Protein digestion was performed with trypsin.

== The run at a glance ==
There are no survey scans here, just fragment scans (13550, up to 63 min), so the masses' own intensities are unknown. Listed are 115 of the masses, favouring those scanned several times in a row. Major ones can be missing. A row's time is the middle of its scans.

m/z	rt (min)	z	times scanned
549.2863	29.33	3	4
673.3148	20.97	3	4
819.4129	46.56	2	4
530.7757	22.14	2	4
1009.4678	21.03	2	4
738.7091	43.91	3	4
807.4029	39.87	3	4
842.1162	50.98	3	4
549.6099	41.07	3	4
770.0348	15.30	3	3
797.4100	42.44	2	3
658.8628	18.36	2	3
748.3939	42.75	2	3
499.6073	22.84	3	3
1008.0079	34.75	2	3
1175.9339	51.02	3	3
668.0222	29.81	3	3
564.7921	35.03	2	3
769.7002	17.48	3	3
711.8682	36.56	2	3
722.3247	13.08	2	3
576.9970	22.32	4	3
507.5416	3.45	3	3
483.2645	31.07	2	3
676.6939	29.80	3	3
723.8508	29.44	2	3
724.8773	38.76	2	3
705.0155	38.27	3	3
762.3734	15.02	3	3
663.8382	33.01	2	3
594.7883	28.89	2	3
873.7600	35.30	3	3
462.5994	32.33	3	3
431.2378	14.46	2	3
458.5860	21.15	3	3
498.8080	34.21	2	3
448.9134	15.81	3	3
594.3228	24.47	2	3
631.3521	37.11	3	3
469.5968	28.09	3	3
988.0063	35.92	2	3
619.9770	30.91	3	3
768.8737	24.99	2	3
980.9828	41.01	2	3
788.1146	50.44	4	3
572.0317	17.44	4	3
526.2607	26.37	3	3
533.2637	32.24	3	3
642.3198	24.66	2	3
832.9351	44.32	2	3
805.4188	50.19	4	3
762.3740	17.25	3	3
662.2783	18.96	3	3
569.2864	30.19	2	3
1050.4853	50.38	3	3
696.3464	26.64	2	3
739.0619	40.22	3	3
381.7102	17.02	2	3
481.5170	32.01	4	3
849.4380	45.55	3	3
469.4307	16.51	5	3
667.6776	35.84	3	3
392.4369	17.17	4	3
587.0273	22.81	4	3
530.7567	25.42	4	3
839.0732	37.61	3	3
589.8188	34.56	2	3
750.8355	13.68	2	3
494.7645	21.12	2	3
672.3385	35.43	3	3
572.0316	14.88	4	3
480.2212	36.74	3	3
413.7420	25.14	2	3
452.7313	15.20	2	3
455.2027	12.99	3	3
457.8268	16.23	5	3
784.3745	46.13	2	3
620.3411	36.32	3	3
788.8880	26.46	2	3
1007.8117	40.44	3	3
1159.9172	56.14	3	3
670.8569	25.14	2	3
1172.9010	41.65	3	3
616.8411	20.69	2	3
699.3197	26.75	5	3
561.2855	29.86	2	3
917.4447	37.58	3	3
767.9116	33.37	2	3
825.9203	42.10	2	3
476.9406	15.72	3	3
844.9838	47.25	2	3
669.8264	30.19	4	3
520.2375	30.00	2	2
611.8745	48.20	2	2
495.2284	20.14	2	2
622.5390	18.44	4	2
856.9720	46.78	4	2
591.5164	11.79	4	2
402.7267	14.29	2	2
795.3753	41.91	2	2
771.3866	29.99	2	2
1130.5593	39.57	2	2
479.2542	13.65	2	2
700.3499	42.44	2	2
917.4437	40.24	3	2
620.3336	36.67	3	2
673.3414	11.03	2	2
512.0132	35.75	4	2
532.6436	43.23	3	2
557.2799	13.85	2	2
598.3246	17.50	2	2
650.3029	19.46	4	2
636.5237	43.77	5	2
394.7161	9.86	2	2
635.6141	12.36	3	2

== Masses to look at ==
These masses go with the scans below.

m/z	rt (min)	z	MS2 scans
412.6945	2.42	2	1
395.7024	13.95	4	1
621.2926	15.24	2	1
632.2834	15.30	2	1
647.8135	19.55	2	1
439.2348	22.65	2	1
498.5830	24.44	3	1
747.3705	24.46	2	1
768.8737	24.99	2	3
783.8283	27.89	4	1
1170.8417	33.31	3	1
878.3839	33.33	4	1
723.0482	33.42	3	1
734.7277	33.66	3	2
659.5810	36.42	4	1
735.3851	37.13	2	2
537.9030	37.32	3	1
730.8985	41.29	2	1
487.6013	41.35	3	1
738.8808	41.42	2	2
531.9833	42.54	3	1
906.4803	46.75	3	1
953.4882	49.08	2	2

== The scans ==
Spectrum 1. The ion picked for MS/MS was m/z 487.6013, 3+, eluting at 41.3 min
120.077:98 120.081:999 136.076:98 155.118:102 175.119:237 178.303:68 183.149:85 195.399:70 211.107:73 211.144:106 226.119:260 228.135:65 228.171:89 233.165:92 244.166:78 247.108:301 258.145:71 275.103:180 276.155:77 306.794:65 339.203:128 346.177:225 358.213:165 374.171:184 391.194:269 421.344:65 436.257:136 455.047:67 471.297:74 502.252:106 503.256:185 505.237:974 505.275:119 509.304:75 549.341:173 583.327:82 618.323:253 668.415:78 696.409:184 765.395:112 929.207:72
Ranked matches:
  IPQPLFFINSER | 99%
Labelled peaks: 175.119 (y1), 391.194 (y3), 505.237 (y4), 618.323 (y5), 765.395 (y6), 211.144 (b2), 339.203 (b3), 436.257 (b4), 549.341 (b5), 696.409 (b6), 374.171 (y3-NH3), 183.149 (a2), 668.415 (a6), 226.119 (int PQ), 228.135 (int IN), 358.213 (int PLF), 583.327 (int PQPLF), 120.081 (immonium F)

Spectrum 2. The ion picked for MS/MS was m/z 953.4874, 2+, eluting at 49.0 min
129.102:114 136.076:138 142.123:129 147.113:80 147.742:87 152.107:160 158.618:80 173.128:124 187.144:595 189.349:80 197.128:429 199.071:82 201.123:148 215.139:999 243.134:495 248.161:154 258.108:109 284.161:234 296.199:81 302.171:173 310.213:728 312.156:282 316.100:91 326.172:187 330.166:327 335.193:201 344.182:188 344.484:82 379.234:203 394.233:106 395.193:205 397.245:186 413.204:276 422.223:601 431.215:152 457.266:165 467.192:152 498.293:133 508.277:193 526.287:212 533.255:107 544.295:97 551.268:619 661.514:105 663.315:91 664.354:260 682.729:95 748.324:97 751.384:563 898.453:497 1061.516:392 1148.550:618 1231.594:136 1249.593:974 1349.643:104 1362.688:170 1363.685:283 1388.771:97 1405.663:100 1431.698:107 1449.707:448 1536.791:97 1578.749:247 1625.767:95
Ranked matches:
  LTLESLTSYFSIESSTK | 99%
Labelled peaks: 147.113 (y1), 248.161 (y2), 335.193 (y3), 422.223 (y4), 551.268 (y5), 664.354 (y6), 751.384 (y7), 898.453 (y8), 1061.516 (y9), 1148.550 (y10), 1249.593 (y11), 1362.688 (y12), 1449.707 (y13), 1578.749 (y14), 215.139 (b2), 457.266 (b4), 544.295 (b5), 129.102 (y1-H2O), 533.255 (y5-H2O), 1231.594 (y11-H2O), 1431.698 (y13-H2O), 197.128 (b2-H2O), 310.213 (b3-H2O), 526.287 (b5-H2O), 187.144 (a2), 173.128 (int SL-CO), 201.123 (int SL), 243.134 (int LE), 284.161 (int SLT-H2O), 302.171 (int SLT), 312.156 (int LES-H2O), 326.172 (int TLE-H2O), 330.166 (int LES), 344.182 (int TLE), 431.215 (int TLES), 136.076 (immonium Y), 1363.685 (y12 isotope)

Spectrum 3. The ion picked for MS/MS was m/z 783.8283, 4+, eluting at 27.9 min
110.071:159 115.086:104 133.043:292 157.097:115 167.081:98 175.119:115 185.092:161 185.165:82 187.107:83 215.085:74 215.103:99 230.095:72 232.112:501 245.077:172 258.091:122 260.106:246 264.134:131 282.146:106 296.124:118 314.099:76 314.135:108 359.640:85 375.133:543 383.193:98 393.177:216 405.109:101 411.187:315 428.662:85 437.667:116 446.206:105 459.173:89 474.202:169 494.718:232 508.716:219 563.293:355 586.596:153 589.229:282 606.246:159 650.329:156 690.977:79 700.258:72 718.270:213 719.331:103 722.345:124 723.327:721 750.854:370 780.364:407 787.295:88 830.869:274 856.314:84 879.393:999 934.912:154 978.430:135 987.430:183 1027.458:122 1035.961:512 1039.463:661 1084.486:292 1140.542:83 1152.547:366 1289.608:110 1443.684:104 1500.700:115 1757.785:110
Ranked matches: unassigned

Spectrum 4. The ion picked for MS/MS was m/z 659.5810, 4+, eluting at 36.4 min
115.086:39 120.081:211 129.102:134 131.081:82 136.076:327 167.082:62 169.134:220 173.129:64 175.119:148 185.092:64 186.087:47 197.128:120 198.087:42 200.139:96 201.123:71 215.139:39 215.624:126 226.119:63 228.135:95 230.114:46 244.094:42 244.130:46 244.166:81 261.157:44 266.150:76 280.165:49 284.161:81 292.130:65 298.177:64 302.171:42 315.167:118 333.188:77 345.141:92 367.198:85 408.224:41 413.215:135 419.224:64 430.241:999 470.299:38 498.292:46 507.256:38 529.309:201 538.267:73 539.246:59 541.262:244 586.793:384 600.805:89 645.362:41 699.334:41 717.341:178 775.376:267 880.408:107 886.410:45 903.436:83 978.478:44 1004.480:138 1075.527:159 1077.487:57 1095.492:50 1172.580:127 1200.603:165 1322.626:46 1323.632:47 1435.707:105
Ranked matches:
  DKLSDSAYQSINIPVTQDMVPSAR | 99%
Labelled peaks: 175.119 (y1), 333.188 (y3), 430.241 (y4), 215.624 (y4++), 529.309 (y5), 775.376 (y7), 903.436 (y8), 1004.480 (y9), 1200.603 (y11), 600.805 (y11++), 244.130 (b2), 717.341 (b7), 880.408 (b8), 1095.492 (b10), 1322.626 (b12), 1435.707 (b13), 413.215 (y4-NH3), 886.410 (y8-NH3), 226.119 (b2-H2O), 541.262 (b5-H2O), 699.334 (b7-H2O), 1077.487 (b10-H2O), 539.246 (b10-H2O++), 167.082 (int PS-H2O), 169.134 (int PV-CO), 173.129 (int LS-CO), 185.092 (int PS), 197.128 (int PV), 200.139 (int IN-CO), 201.123 (int LS), 228.135 (int IN), 230.114 (int TQ), 244.094 (int QD), 266.150 (int VPS-H2O), 280.165 (int PVT-H2O), 284.161 (int VPS), 292.130 (int YQ), 298.177 (int PVT), 315.167 (int SIN), 345.141 (int TQD), 136.076 (immonium Y), 1323.632 (b12 isotope)

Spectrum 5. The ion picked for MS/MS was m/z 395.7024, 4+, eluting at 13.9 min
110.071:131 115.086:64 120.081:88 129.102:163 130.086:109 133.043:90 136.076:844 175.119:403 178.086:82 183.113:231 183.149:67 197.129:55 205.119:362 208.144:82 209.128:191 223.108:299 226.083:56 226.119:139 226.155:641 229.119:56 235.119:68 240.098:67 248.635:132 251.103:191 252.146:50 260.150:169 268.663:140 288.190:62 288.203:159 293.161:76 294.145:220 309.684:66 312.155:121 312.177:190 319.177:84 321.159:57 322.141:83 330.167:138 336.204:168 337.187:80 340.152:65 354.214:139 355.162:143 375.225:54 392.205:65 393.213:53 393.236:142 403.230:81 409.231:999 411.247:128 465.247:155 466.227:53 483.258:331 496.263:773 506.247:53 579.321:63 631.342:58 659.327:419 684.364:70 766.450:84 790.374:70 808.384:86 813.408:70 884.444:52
Ranked matches: unidentified

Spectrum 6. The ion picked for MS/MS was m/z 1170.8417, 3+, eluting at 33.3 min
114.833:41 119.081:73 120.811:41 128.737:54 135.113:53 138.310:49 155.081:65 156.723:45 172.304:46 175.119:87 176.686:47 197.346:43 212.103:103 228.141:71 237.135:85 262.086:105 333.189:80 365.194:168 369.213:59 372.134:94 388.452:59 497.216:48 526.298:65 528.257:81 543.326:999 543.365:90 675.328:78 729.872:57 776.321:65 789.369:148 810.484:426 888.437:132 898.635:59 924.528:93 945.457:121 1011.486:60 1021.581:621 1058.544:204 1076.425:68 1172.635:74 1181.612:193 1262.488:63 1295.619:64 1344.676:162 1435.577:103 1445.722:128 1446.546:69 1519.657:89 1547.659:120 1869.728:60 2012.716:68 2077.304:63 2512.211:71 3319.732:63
Ranked matches:
  TC[Carbamidomethyl]QGN[Deamidated]GRWDGETAIC[Carbamidomethyl]DDGATYC[Carbamidomethyl]PNPGIPLGTR | 85%
  another sequence or form | 15%
Labelled peaks: 175.119 (y1), 333.189 (y3), 543.326 (y5), 810.484 (y8), 924.528 (y9), 1021.581 (y10), 1181.612 (y11), 1344.676 (y12), 1445.722 (y13), 262.086 (b2), 1076.425 (b9), 1262.488 (b11), 1547.659 (b14), 526.298 (y5-NH3), 372.134 (b3-H2O), 1519.657 (a14), 155.081 (int PG), 212.103 (int PN), 369.213 (int PLGT)

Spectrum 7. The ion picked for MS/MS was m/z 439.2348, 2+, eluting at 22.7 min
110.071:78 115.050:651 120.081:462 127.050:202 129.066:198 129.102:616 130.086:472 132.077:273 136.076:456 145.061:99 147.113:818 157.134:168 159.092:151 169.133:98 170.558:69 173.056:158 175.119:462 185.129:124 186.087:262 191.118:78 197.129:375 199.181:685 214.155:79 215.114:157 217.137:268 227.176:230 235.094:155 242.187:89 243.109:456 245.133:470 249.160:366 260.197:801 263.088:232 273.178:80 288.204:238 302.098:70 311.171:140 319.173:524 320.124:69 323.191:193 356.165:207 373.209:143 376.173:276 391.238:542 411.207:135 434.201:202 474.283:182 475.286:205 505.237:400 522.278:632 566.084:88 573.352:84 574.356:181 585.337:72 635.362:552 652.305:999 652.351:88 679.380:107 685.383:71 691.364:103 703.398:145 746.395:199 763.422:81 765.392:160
Ranked matches:
  GGQIMMLK | 99%
Labelled peaks: 147.113 (y1), 260.197 (y2), 391.238 (y3), 522.278 (y4), 635.362 (y5), 763.422 (y6), 115.050 (b2), 243.109 (b3), 129.102 (y1-H2O), 130.086 (y1-NH3), 242.187 (y2-H2O), 746.395 (y6-NH3), 215.114 (a3), 376.173 (int IMM)

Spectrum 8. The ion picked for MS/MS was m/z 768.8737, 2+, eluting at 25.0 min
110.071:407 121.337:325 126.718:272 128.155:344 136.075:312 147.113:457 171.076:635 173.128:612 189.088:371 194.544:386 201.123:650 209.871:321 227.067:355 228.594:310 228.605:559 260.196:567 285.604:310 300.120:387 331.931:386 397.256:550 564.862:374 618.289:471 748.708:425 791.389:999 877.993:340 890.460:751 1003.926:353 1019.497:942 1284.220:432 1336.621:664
Ranked matches:
  ISTSEEVC[Carbamidomethyl]SFHLK | 99%
Labelled peaks: 147.113 (y1), 260.196 (y2), 397.256 (y3), 791.389 (y6), 890.460 (y7), 1019.497 (y8), 618.289 (y10++), 1336.621 (y11), 201.123 (b2), 173.128 (a2), 171.076 (int ST-H2O), 189.088 (int ST), 110.071 (immonium H)

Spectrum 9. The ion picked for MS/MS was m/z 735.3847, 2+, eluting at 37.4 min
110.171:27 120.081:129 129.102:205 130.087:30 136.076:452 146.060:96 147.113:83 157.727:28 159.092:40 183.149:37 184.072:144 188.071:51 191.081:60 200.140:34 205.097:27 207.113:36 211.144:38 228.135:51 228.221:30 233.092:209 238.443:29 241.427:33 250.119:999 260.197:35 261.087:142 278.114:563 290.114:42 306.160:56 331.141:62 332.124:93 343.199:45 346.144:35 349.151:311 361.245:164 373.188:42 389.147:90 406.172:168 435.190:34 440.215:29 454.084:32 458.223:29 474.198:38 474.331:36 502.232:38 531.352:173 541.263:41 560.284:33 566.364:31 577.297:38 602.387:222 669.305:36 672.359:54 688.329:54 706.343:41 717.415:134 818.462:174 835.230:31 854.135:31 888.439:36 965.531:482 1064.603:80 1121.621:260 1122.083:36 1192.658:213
Ranked matches:
  NYAGVFTDAGLTLK | 99%
Labelled peaks: 147.113 (y1), 260.197 (y2), 361.245 (y3), 474.331 (y4), 531.352 (y5), 602.387 (y6), 717.415 (y7), 818.462 (y8), 965.531 (y9), 1064.603 (y10), 1121.621 (y11), 1192.658 (y12), 278.114 (b2), 349.151 (b3), 406.172 (b4), 129.102 (y1-H2O), 130.087 (y1-NH3), 261.087 (b2-NH3), 331.141 (b3-H2O), 332.124 (b3-NH3), 389.147 (b4-NH3), 250.119 (a2), 228.135 (int AGV), 343.199 (int AGLT), 435.190 (int FTDA), 120.081 (immonium F), 136.076 (immonium Y)

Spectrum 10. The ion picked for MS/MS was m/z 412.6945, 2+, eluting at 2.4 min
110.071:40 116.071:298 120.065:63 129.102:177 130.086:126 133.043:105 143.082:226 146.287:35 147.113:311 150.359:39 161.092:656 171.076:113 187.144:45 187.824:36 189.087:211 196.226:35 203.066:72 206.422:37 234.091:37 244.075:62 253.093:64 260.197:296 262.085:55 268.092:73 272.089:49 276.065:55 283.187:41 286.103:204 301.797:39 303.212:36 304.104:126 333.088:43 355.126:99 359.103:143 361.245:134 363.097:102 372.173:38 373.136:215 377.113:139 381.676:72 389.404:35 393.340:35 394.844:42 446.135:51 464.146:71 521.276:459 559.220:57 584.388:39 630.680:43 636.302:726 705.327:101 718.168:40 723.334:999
Ranked matches:
  TSDC[Carbamidomethyl]TLK | 99%
Labelled peaks: 147.113 (y1), 260.197 (y2), 361.245 (y3), 521.276 (y4), 636.302 (y5), 723.334 (y6), 189.087 (b2), 464.146 (b4), 129.102 (y1-H2O), 130.086 (y1-NH3), 705.327 (y6-H2O), 171.076 (b2-H2O), 286.103 (b3-H2O), 446.135 (b4-H2O), 161.092 (a2), 203.066 (int SD), 234.091 (int C[Carbamidomethyl]T-CO), 244.075 (int C[Carbamidomethyl]T-H2O), 262.085 (int C[Carbamidomethyl]T), 276.065 (int DC[Carbamidomethyl]), 359.103 (int DC[Carbamidomethyl]T-H2O), 363.097 (int SDC[Carbamidomethyl]), 377.113 (int DC[Carbamidomethyl]T), 133.043 (immonium C(cam))

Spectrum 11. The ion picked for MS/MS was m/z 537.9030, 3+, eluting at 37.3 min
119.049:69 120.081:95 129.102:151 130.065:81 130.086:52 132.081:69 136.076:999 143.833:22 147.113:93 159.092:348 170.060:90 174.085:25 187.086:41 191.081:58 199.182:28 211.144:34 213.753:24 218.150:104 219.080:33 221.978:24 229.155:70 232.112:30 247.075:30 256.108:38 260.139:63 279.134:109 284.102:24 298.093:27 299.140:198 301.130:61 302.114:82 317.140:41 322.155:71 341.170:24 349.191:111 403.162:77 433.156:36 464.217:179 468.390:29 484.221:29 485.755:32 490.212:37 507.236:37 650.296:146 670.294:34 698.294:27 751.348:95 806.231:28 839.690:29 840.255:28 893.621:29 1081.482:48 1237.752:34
Ranked matches:
  YYWGGAYTWDMAK | 99%
Labelled peaks: 147.113 (y1), 218.150 (y2), 349.191 (y3), 464.217 (y4), 650.296 (y5), 751.348 (y6), 698.294 (b6), 129.102 (y1-H2O), 130.086 (y1-NH3), 317.140 (y5-NH3++), 484.221 (y8-H2O++), 1081.482 (y10-H2O), 299.140 (a2), 670.294 (a6), 219.080 (int DM-CO), 247.075 (int DM), 301.130 (int WGG), 302.114 (int WD), 403.162 (int TWD), 433.156 (int WDM), 136.076 (immonium Y), 159.092 (immonium W)

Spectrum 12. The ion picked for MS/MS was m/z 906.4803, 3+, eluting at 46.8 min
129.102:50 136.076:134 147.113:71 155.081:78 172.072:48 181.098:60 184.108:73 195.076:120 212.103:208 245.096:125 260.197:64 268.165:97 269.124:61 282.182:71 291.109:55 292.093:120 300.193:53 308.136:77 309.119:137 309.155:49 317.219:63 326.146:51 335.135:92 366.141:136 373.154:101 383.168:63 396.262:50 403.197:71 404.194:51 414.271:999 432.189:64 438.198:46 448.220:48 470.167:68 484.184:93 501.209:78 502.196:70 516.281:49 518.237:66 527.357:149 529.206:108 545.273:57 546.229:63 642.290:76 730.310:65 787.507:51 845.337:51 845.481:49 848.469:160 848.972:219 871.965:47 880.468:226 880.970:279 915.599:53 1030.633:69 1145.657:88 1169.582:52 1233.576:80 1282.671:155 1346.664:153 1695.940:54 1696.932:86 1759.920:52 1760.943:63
Ranked matches:
  NPNGYLVSIPM[Oxidation]QELDDKFIIPGLK | 99%
Labelled peaks: 147.113 (y1), 260.197 (y2), 317.219 (y3), 414.271 (y4), 527.357 (y5), 787.507 (y7), 915.599 (y8), 1030.633 (y9), 1145.657 (y10), 1759.920 (y15), 880.468 (y15++), 212.103 (b2), 326.146 (b3), 383.168 (b4), 546.229 (b5), 129.102 (y1-H2O), 300.193 (y3-NH3), 396.262 (y4-H2O), 1695.940 (y15-CH4SO), 848.469 (y15-CH4SO++), 195.076 (b2-NH3), 308.136 (b3-H2O), 309.119 (b3-NH3), 366.141 (b4-NH3), 529.206 (b5-NH3), 642.290 (b6-NH3), 184.108 (a2), 518.237 (a5), 155.081 (int PG), 172.072 (int NG), 245.096 (int PM[Oxidation]), 268.165 (int IPG), 269.124 (int PNG), 335.135 (int NGY), 373.154 (int PM[Oxidation]Q), 432.189 (int PNGY), 448.220 (int NGYL), 502.196 (int PM[Oxidation]QE), 545.273 (int PNGYL), 730.310 (int PM[Oxidation]QELD), 136.076 (immonium Y), 848.972 (y15-CH4SO++ isotope), 880.970 (y15++ isotope), 1696.932 (y15-CH4SO isotope)

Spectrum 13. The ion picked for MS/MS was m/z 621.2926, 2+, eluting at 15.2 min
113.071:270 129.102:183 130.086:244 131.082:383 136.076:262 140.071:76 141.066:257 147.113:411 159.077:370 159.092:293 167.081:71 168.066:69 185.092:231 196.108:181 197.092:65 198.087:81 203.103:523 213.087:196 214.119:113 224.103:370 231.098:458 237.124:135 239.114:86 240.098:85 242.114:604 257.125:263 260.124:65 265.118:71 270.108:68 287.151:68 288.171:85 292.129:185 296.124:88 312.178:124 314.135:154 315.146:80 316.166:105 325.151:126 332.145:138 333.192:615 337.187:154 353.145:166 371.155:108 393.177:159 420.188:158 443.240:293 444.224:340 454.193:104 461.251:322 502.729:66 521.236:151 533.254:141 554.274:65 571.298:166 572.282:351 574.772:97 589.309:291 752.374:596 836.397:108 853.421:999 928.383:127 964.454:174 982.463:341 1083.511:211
Ranked matches:
  GTTETYQQWK | 99%
Labelled peaks: 147.113 (y1), 333.192 (y2), 461.251 (y3), 589.309 (y4), 752.374 (y5), 853.421 (y6), 982.463 (y7), 1083.511 (y8), 159.077 (b2), 260.124 (b3), 129.102 (y1-H2O), 130.086 (y1-NH3), 316.166 (y2-NH3), 443.240 (y3-H2O), 444.224 (y3-NH3), 571.298 (y4-H2O), 572.282 (y4-NH3), 836.397 (y6-NH3), 964.454 (y7-H2O), 533.254 (y8-H2O++), 141.066 (b2-H2O), 242.114 (b3-H2O), 371.155 (b4-H2O), 131.082 (a2), 185.092 (int TT-H2O), 203.103 (int TT), 213.087 (int TE-H2O), 231.098 (int TE), 237.124 (int TY-CO), 257.125 (int QQ), 265.118 (int TY), 287.151 (int QW-CO), 292.129 (int YQ), 314.135 (int TTE-H2O), 315.146 (int QW), 332.145 (int TTE), 393.177 (int TYQ), 420.188 (int YQQ), 521.236 (int TYQQ), 136.076 (immonium Y), 159.092 (immonium W)

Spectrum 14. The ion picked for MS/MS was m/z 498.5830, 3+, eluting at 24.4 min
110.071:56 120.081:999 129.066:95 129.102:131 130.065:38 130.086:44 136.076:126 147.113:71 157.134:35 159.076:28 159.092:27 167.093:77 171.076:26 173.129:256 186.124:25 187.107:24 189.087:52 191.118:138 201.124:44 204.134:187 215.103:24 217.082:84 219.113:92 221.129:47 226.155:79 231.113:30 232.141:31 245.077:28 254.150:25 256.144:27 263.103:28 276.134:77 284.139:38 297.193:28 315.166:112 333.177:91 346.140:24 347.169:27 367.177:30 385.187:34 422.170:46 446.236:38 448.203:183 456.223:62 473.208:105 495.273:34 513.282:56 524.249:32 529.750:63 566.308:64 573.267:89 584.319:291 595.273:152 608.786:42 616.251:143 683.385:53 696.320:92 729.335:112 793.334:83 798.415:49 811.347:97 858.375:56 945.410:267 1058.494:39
Ranked matches:
  KPWTAVDTFDEGK | 99%
Labelled peaks: 147.113 (y1), 204.134 (y2), 333.177 (y3), 167.093 (y3++), 448.203 (y4), 595.273 (y5), 696.320 (y6), 811.347 (y7), 226.155 (b2), 513.282 (b4), 584.319 (b5), 683.385 (b6), 798.415 (b7), 129.102 (y1-H2O), 130.086 (y1-NH3), 186.124 (y2-H2O), 187.107 (y2-NH3), 315.166 (y3-H2O), 793.334 (y7-H2O), 495.273 (b4-H2O), 566.308 (b5-H2O), 189.087 (int DT-CO), 215.103 (int VD), 217.082 (int DT), 245.077 (int DE), 256.144 (int PW-CO), 263.103 (int FD), 284.139 (int PW), 367.177 (int PWT-H2O), 385.187 (int PWT), 456.223 (int PWTA), 120.081 (immonium F), 159.092 (immonium W)

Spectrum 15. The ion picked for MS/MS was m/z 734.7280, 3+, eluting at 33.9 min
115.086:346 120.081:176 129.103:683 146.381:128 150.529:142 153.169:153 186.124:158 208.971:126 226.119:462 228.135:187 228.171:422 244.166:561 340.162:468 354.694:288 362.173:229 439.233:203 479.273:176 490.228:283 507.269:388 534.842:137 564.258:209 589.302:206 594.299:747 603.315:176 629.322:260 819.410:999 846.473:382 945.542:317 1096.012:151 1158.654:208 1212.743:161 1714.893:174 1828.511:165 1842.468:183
Ranked matches:
  [Carbamidomethyl]-VVNHSPQPQNVVFDVQIPK | 35%
  VVNH[Carbamidomethyl]SPQPQNVVFDVQIPK | 5%
  another sequence or form | 60%
Labelled peaks (best match): 244.166 (y2), 846.473 (y7), 945.542 (y8), 1158.654 (y10), 507.269 (b4), 594.299 (b5), 819.410 (b7), 629.322 (b11++), 129.103 (a1), 228.171 (a2), 479.273 (a4), 226.119 (int PQ), 228.135 (int VQ), 340.162 (int PQN), 362.173 (int VFD), 439.233 (int PQNV), 490.228 (int FDVQ), 120.081 (immonium F)

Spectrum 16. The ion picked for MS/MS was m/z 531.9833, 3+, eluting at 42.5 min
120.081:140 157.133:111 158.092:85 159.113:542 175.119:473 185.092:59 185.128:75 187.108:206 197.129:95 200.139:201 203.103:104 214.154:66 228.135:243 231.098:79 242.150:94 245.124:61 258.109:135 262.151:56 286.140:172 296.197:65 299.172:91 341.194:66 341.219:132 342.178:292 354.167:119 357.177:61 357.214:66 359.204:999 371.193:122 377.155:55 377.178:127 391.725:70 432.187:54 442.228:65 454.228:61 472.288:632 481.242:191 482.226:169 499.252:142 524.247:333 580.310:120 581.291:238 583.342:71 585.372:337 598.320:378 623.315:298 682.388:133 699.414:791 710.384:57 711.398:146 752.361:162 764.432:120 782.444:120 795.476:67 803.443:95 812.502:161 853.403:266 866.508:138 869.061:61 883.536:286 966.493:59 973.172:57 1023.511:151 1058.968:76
Ranked matches:
  QLEQVIAINLLPSR | 99%
Labelled peaks: 175.119 (y1), 262.151 (y2), 359.204 (y3), 472.288 (y4), 585.372 (y5), 699.414 (y6), 812.502 (y7), 883.536 (y8), 242.150 (b2), 371.193 (b3), 499.252 (b4), 598.320 (b5), 711.398 (b6), 782.444 (b7), 158.092 (y1-NH3), 245.124 (y2-NH3), 341.194 (y3-H2O), 342.178 (y3-NH3), 228.135 (y4-NH3++), 682.388 (y6-NH3), 795.476 (y7-NH3), 866.508 (y8-NH3), 354.167 (b3-NH3), 481.242 (b4-H2O), 482.226 (b4-NH3), 580.310 (b5-H2O), 581.291 (b5-NH3), 764.432 (b7-H2O), 214.154 (a2), 157.133 (int IA-CO), 185.092 (int PS), 185.128 (int IA), 258.109 (int EQ), 299.172 (int AIN), 341.219 (int QVI), 357.177 (int EQV)
Likely interfering peptide: SVLGDVGITEVFSDR (3+, m/z 531.94): 187.108 (b2), 357.214 (b4), 377.178 (y3), 524.247 (y4), 623.315 (y5), 752.361 (y6), 853.403 (y7), 966.493 (y8), 1023.511 (y9)

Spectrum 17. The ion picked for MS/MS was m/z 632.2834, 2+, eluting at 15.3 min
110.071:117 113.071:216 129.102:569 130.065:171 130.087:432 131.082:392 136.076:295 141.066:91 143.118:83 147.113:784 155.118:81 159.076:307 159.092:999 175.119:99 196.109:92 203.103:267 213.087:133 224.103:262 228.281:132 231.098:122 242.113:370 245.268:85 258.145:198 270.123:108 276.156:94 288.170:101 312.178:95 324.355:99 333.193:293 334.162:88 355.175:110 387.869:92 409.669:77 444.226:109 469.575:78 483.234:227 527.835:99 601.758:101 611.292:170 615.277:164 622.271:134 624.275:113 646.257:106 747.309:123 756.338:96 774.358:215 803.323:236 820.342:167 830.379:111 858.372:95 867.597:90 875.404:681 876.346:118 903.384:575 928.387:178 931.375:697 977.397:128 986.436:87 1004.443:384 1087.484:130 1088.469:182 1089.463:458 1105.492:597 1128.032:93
Ranked matches: unassigned

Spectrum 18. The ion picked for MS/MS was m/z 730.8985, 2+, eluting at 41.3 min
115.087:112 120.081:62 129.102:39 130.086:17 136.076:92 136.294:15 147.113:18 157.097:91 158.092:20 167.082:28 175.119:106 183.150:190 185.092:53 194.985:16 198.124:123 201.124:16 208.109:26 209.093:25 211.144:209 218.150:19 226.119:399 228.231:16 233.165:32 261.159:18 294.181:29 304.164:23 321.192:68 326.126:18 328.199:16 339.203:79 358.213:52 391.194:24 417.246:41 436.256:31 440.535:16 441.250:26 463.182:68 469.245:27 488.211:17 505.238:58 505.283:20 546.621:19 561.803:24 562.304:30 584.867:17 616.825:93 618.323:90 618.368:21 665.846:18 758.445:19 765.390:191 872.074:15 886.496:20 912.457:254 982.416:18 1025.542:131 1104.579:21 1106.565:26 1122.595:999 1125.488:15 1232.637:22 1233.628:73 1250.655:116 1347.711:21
The same neutral mass as scan 1, in a different charge state and at about the same time. The peaks in common include that scan's b2, b3, b4, y1, y3, y4, y5 and y6.
Ranked matches:
  IPQPLFFINSER | 99%
Labelled peaks: 175.119 (y1), 304.164 (y2), 391.194 (y3), 505.238 (y4), 618.323 (y5), 765.390 (y6), 912.457 (y7), 1025.542 (y8), 1122.595 (y9), 561.803 (y9++), 1250.655 (y10), 1347.711 (y11), 211.144 (b2), 339.203 (b3), 436.256 (b4), 158.092 (y1-NH3), 488.211 (y4-NH3), 1104.579 (y9-H2O), 1232.637 (y10-H2O), 1233.628 (y10-NH3), 616.825 (y10-H2O++), 665.846 (y11-NH3++), 321.192 (b3-H2O), 183.150 (a2), 198.124 (int PQ-CO), 226.119 (int PQ), 233.165 (int LF-CO), 261.159 (int LF), 358.213 (int PLF), 505.283 (int PLFF), 618.368 (int PLFFI), 120.081 (immonium F), 562.304 (y9++ isotope)

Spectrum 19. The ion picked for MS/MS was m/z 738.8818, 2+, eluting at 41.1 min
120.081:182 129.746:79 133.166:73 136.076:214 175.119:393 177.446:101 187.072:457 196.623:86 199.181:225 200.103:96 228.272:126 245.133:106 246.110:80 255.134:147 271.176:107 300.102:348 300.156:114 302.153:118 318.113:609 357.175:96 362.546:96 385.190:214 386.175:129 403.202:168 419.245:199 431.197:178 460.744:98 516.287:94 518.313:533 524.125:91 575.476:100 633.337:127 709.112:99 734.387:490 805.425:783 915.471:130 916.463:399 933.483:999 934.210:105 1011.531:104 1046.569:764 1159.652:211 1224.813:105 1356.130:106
Ranked matches:
  EGMLLQATDVMLR | 99%
Labelled peaks: 175.119 (y1), 419.245 (y3), 518.313 (y4), 633.337 (y5), 734.387 (y6), 805.425 (y7), 933.483 (y8), 1046.569 (y9), 1159.652 (y10), 187.072 (b2), 318.113 (b3), 431.197 (b4), 271.176 (y2-NH3), 915.471 (y8-H2O), 916.463 (y8-NH3), 300.102 (b3-H2O), 403.202 (a4), 200.103 (int QA), 245.133 (int ML), 302.153 (int GML)

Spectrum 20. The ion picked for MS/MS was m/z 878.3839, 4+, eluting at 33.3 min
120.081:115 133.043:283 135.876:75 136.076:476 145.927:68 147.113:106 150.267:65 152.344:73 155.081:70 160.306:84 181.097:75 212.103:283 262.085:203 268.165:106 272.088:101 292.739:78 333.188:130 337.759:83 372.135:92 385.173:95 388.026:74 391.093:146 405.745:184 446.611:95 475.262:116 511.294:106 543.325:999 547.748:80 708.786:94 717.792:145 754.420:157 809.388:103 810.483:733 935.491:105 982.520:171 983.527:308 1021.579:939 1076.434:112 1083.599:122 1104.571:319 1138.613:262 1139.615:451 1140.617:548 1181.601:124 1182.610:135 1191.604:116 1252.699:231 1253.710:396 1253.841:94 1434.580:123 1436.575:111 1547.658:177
The same neutral mass as scan 6, at another charge and at about the same time. Recurring here: that scan's b2, b9, b14, y3, y5, y8, y10 and y11.
Ranked matches:
  TC[Carbamidomethyl]QGN[Deamidated]GRWDGETAIC[Carbamidomethyl]DDGATYC[Carbamidomethyl]PNPGIPLGTR | 90%
Labelled peaks: 333.188 (y3), 543.325 (y5), 810.483 (y8), 405.745 (y8++), 1021.579 (y10), 511.294 (y10++), 1181.601 (y11), 262.085 (b2), 1076.434 (b9), 1434.580 (b13), 717.792 (b13++), 1547.658 (b14), 372.135 (b3-H2O), 708.786 (b13-H2O++), 155.081 (int PG), 212.103 (int PN), 268.165 (int PGI), 391.093 (int C[Carbamidomethyl]DD), 133.043 (immonium C(cam)), 136.076 (immonium Y), 1182.610 (y11 isotope)

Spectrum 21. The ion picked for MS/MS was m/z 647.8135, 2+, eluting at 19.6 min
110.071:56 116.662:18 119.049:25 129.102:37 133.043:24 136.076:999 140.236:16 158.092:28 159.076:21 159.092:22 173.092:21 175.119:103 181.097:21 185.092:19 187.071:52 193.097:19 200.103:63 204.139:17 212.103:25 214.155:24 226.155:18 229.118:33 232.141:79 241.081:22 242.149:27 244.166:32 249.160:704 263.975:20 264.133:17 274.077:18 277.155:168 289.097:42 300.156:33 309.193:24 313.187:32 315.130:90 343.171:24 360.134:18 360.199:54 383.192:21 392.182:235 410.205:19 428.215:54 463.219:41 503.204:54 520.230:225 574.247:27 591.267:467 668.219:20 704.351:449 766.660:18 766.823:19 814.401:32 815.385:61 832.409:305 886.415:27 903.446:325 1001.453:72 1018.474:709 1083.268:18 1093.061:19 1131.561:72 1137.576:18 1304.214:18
Ranked matches:
  YLDAQLAC[Carbamidomethyl]QGR | 99%
Labelled peaks: 175.119 (y1), 232.141 (y2), 360.199 (y3), 520.230 (y4), 832.409 (y7), 903.446 (y8), 1018.474 (y9), 1131.561 (y10), 277.155 (b2), 392.182 (b3), 463.219 (b4), 158.092 (y1-NH3), 343.171 (y3-NH3), 503.204 (y4-NH3), 815.385 (y7-NH3), 886.415 (y8-NH3), 1001.453 (y9-NH3), 574.247 (b5-NH3), 249.160 (a2), 159.076 (int DA-CO), 187.071 (int DA), 200.103 (int AQ), 214.155 (int QL-CO), 229.118 (int LD), 242.149 (int QL), 289.097 (int C[Carbamidomethyl]Q), 300.156 (int LDA), 313.187 (int AQL), 315.130 (int DAQ), 360.134 (int AC[Carbamidomethyl]Q), 428.215 (int LDAQ), 133.043 (immonium C(cam)), 136.076 (immonium Y)

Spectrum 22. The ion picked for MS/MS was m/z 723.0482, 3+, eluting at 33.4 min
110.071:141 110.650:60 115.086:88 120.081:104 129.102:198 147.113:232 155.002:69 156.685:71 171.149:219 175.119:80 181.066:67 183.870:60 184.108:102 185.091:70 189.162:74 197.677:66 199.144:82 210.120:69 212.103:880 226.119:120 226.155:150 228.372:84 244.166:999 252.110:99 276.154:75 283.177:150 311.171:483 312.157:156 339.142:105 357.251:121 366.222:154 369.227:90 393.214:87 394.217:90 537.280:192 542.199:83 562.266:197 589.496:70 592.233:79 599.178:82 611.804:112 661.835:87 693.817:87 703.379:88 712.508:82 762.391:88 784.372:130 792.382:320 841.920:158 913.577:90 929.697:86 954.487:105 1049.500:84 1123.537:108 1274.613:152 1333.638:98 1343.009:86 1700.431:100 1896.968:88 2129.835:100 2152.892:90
Ranked matches: no peptide assigned

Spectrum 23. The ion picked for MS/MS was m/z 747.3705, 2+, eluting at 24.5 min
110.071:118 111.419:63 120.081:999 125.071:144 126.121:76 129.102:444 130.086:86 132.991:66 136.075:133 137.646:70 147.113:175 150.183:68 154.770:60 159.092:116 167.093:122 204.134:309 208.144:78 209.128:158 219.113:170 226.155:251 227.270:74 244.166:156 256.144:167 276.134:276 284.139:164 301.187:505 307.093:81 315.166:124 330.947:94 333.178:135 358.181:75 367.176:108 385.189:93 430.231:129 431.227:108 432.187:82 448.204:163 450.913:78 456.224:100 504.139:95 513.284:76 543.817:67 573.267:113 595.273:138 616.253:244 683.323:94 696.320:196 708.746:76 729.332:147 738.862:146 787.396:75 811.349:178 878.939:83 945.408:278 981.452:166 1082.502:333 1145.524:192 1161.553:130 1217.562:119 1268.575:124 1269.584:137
Same neutral mass as scan 14, in a different charge state and at about the same time. The peaks in common include scan 14's b4, y1, y2, y3, y4, y5, y6 and y7.
Ranked matches:
  KPWTAVDTFDEGK | 99%
Labelled peaks: 147.113 (y1), 204.134 (y2), 333.178 (y3), 448.204 (y4), 595.273 (y5), 696.320 (y6), 811.349 (y7), 981.452 (y9), 1082.502 (y10), 1268.575 (y11), 683.323 (y12++), 226.155 (b2), 513.284 (b4), 1161.553 (b10), 129.102 (y1-H2O), 130.086 (y1-NH3), 315.166 (y3-H2O), 208.144 (b2-H2O), 209.128 (b2-NH3), 738.862 (prec-NH3++), 256.144 (int PW-CO), 284.139 (int PW), 367.176 (int PWT-H2O), 385.189 (int PWT), 456.224 (int PWTA), 120.081 (immonium F), 159.092 (immonium W), 1269.584 (y11 isotope)

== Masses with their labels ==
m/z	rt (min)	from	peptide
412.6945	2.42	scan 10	TSDC[Carbamidomethyl]TLK
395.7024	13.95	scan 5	unknown
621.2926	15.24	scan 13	GTTETYQQWK
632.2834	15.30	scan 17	unknown
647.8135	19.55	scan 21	YLDAQLAC[Carbamidomethyl]QGR
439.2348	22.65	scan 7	GGQIMMLK
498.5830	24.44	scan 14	KPWTAVDTFDEGK
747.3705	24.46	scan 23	KPWTAVDTFDEGK
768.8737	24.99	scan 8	ISTSEEVC[Carbamidomethyl]SFHLK
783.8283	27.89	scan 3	unknown
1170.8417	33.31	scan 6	TC[Carbamidomethyl]QGN[Deamidated]GRWDGETAIC[Carbamidomethyl]DDGATYC[Carbamidomethyl]PNPGIPLGTR
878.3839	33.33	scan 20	TC[Carbamidomethyl]QGN[Deamidated]GRWDGETAIC[Carbamidomethyl]DDGATYC[Carbamidomethyl]PNPGIPLGTR
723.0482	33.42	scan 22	unknown
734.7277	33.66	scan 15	[Carbamidomethyl]-VVNHSPQPQNVVFDVQIPK (only a guess)
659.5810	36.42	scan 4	DKLSDSAYQSINIPVTQDMVPSAR
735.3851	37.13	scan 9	NYAGVFTDAGLTLK
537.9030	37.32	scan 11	YYWGGAYTWDMAK
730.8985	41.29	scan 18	IPQPLFFINSER
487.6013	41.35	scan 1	IPQPLFFINSER
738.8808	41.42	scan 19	EGMLLQATDVMLR
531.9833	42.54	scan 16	QLEQVIAINLLPSR
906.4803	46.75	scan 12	NPNGYLVSIPM[Oxidation]QELDDKFIIPGLK
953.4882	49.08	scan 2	LTLESLTSYFSIESSTK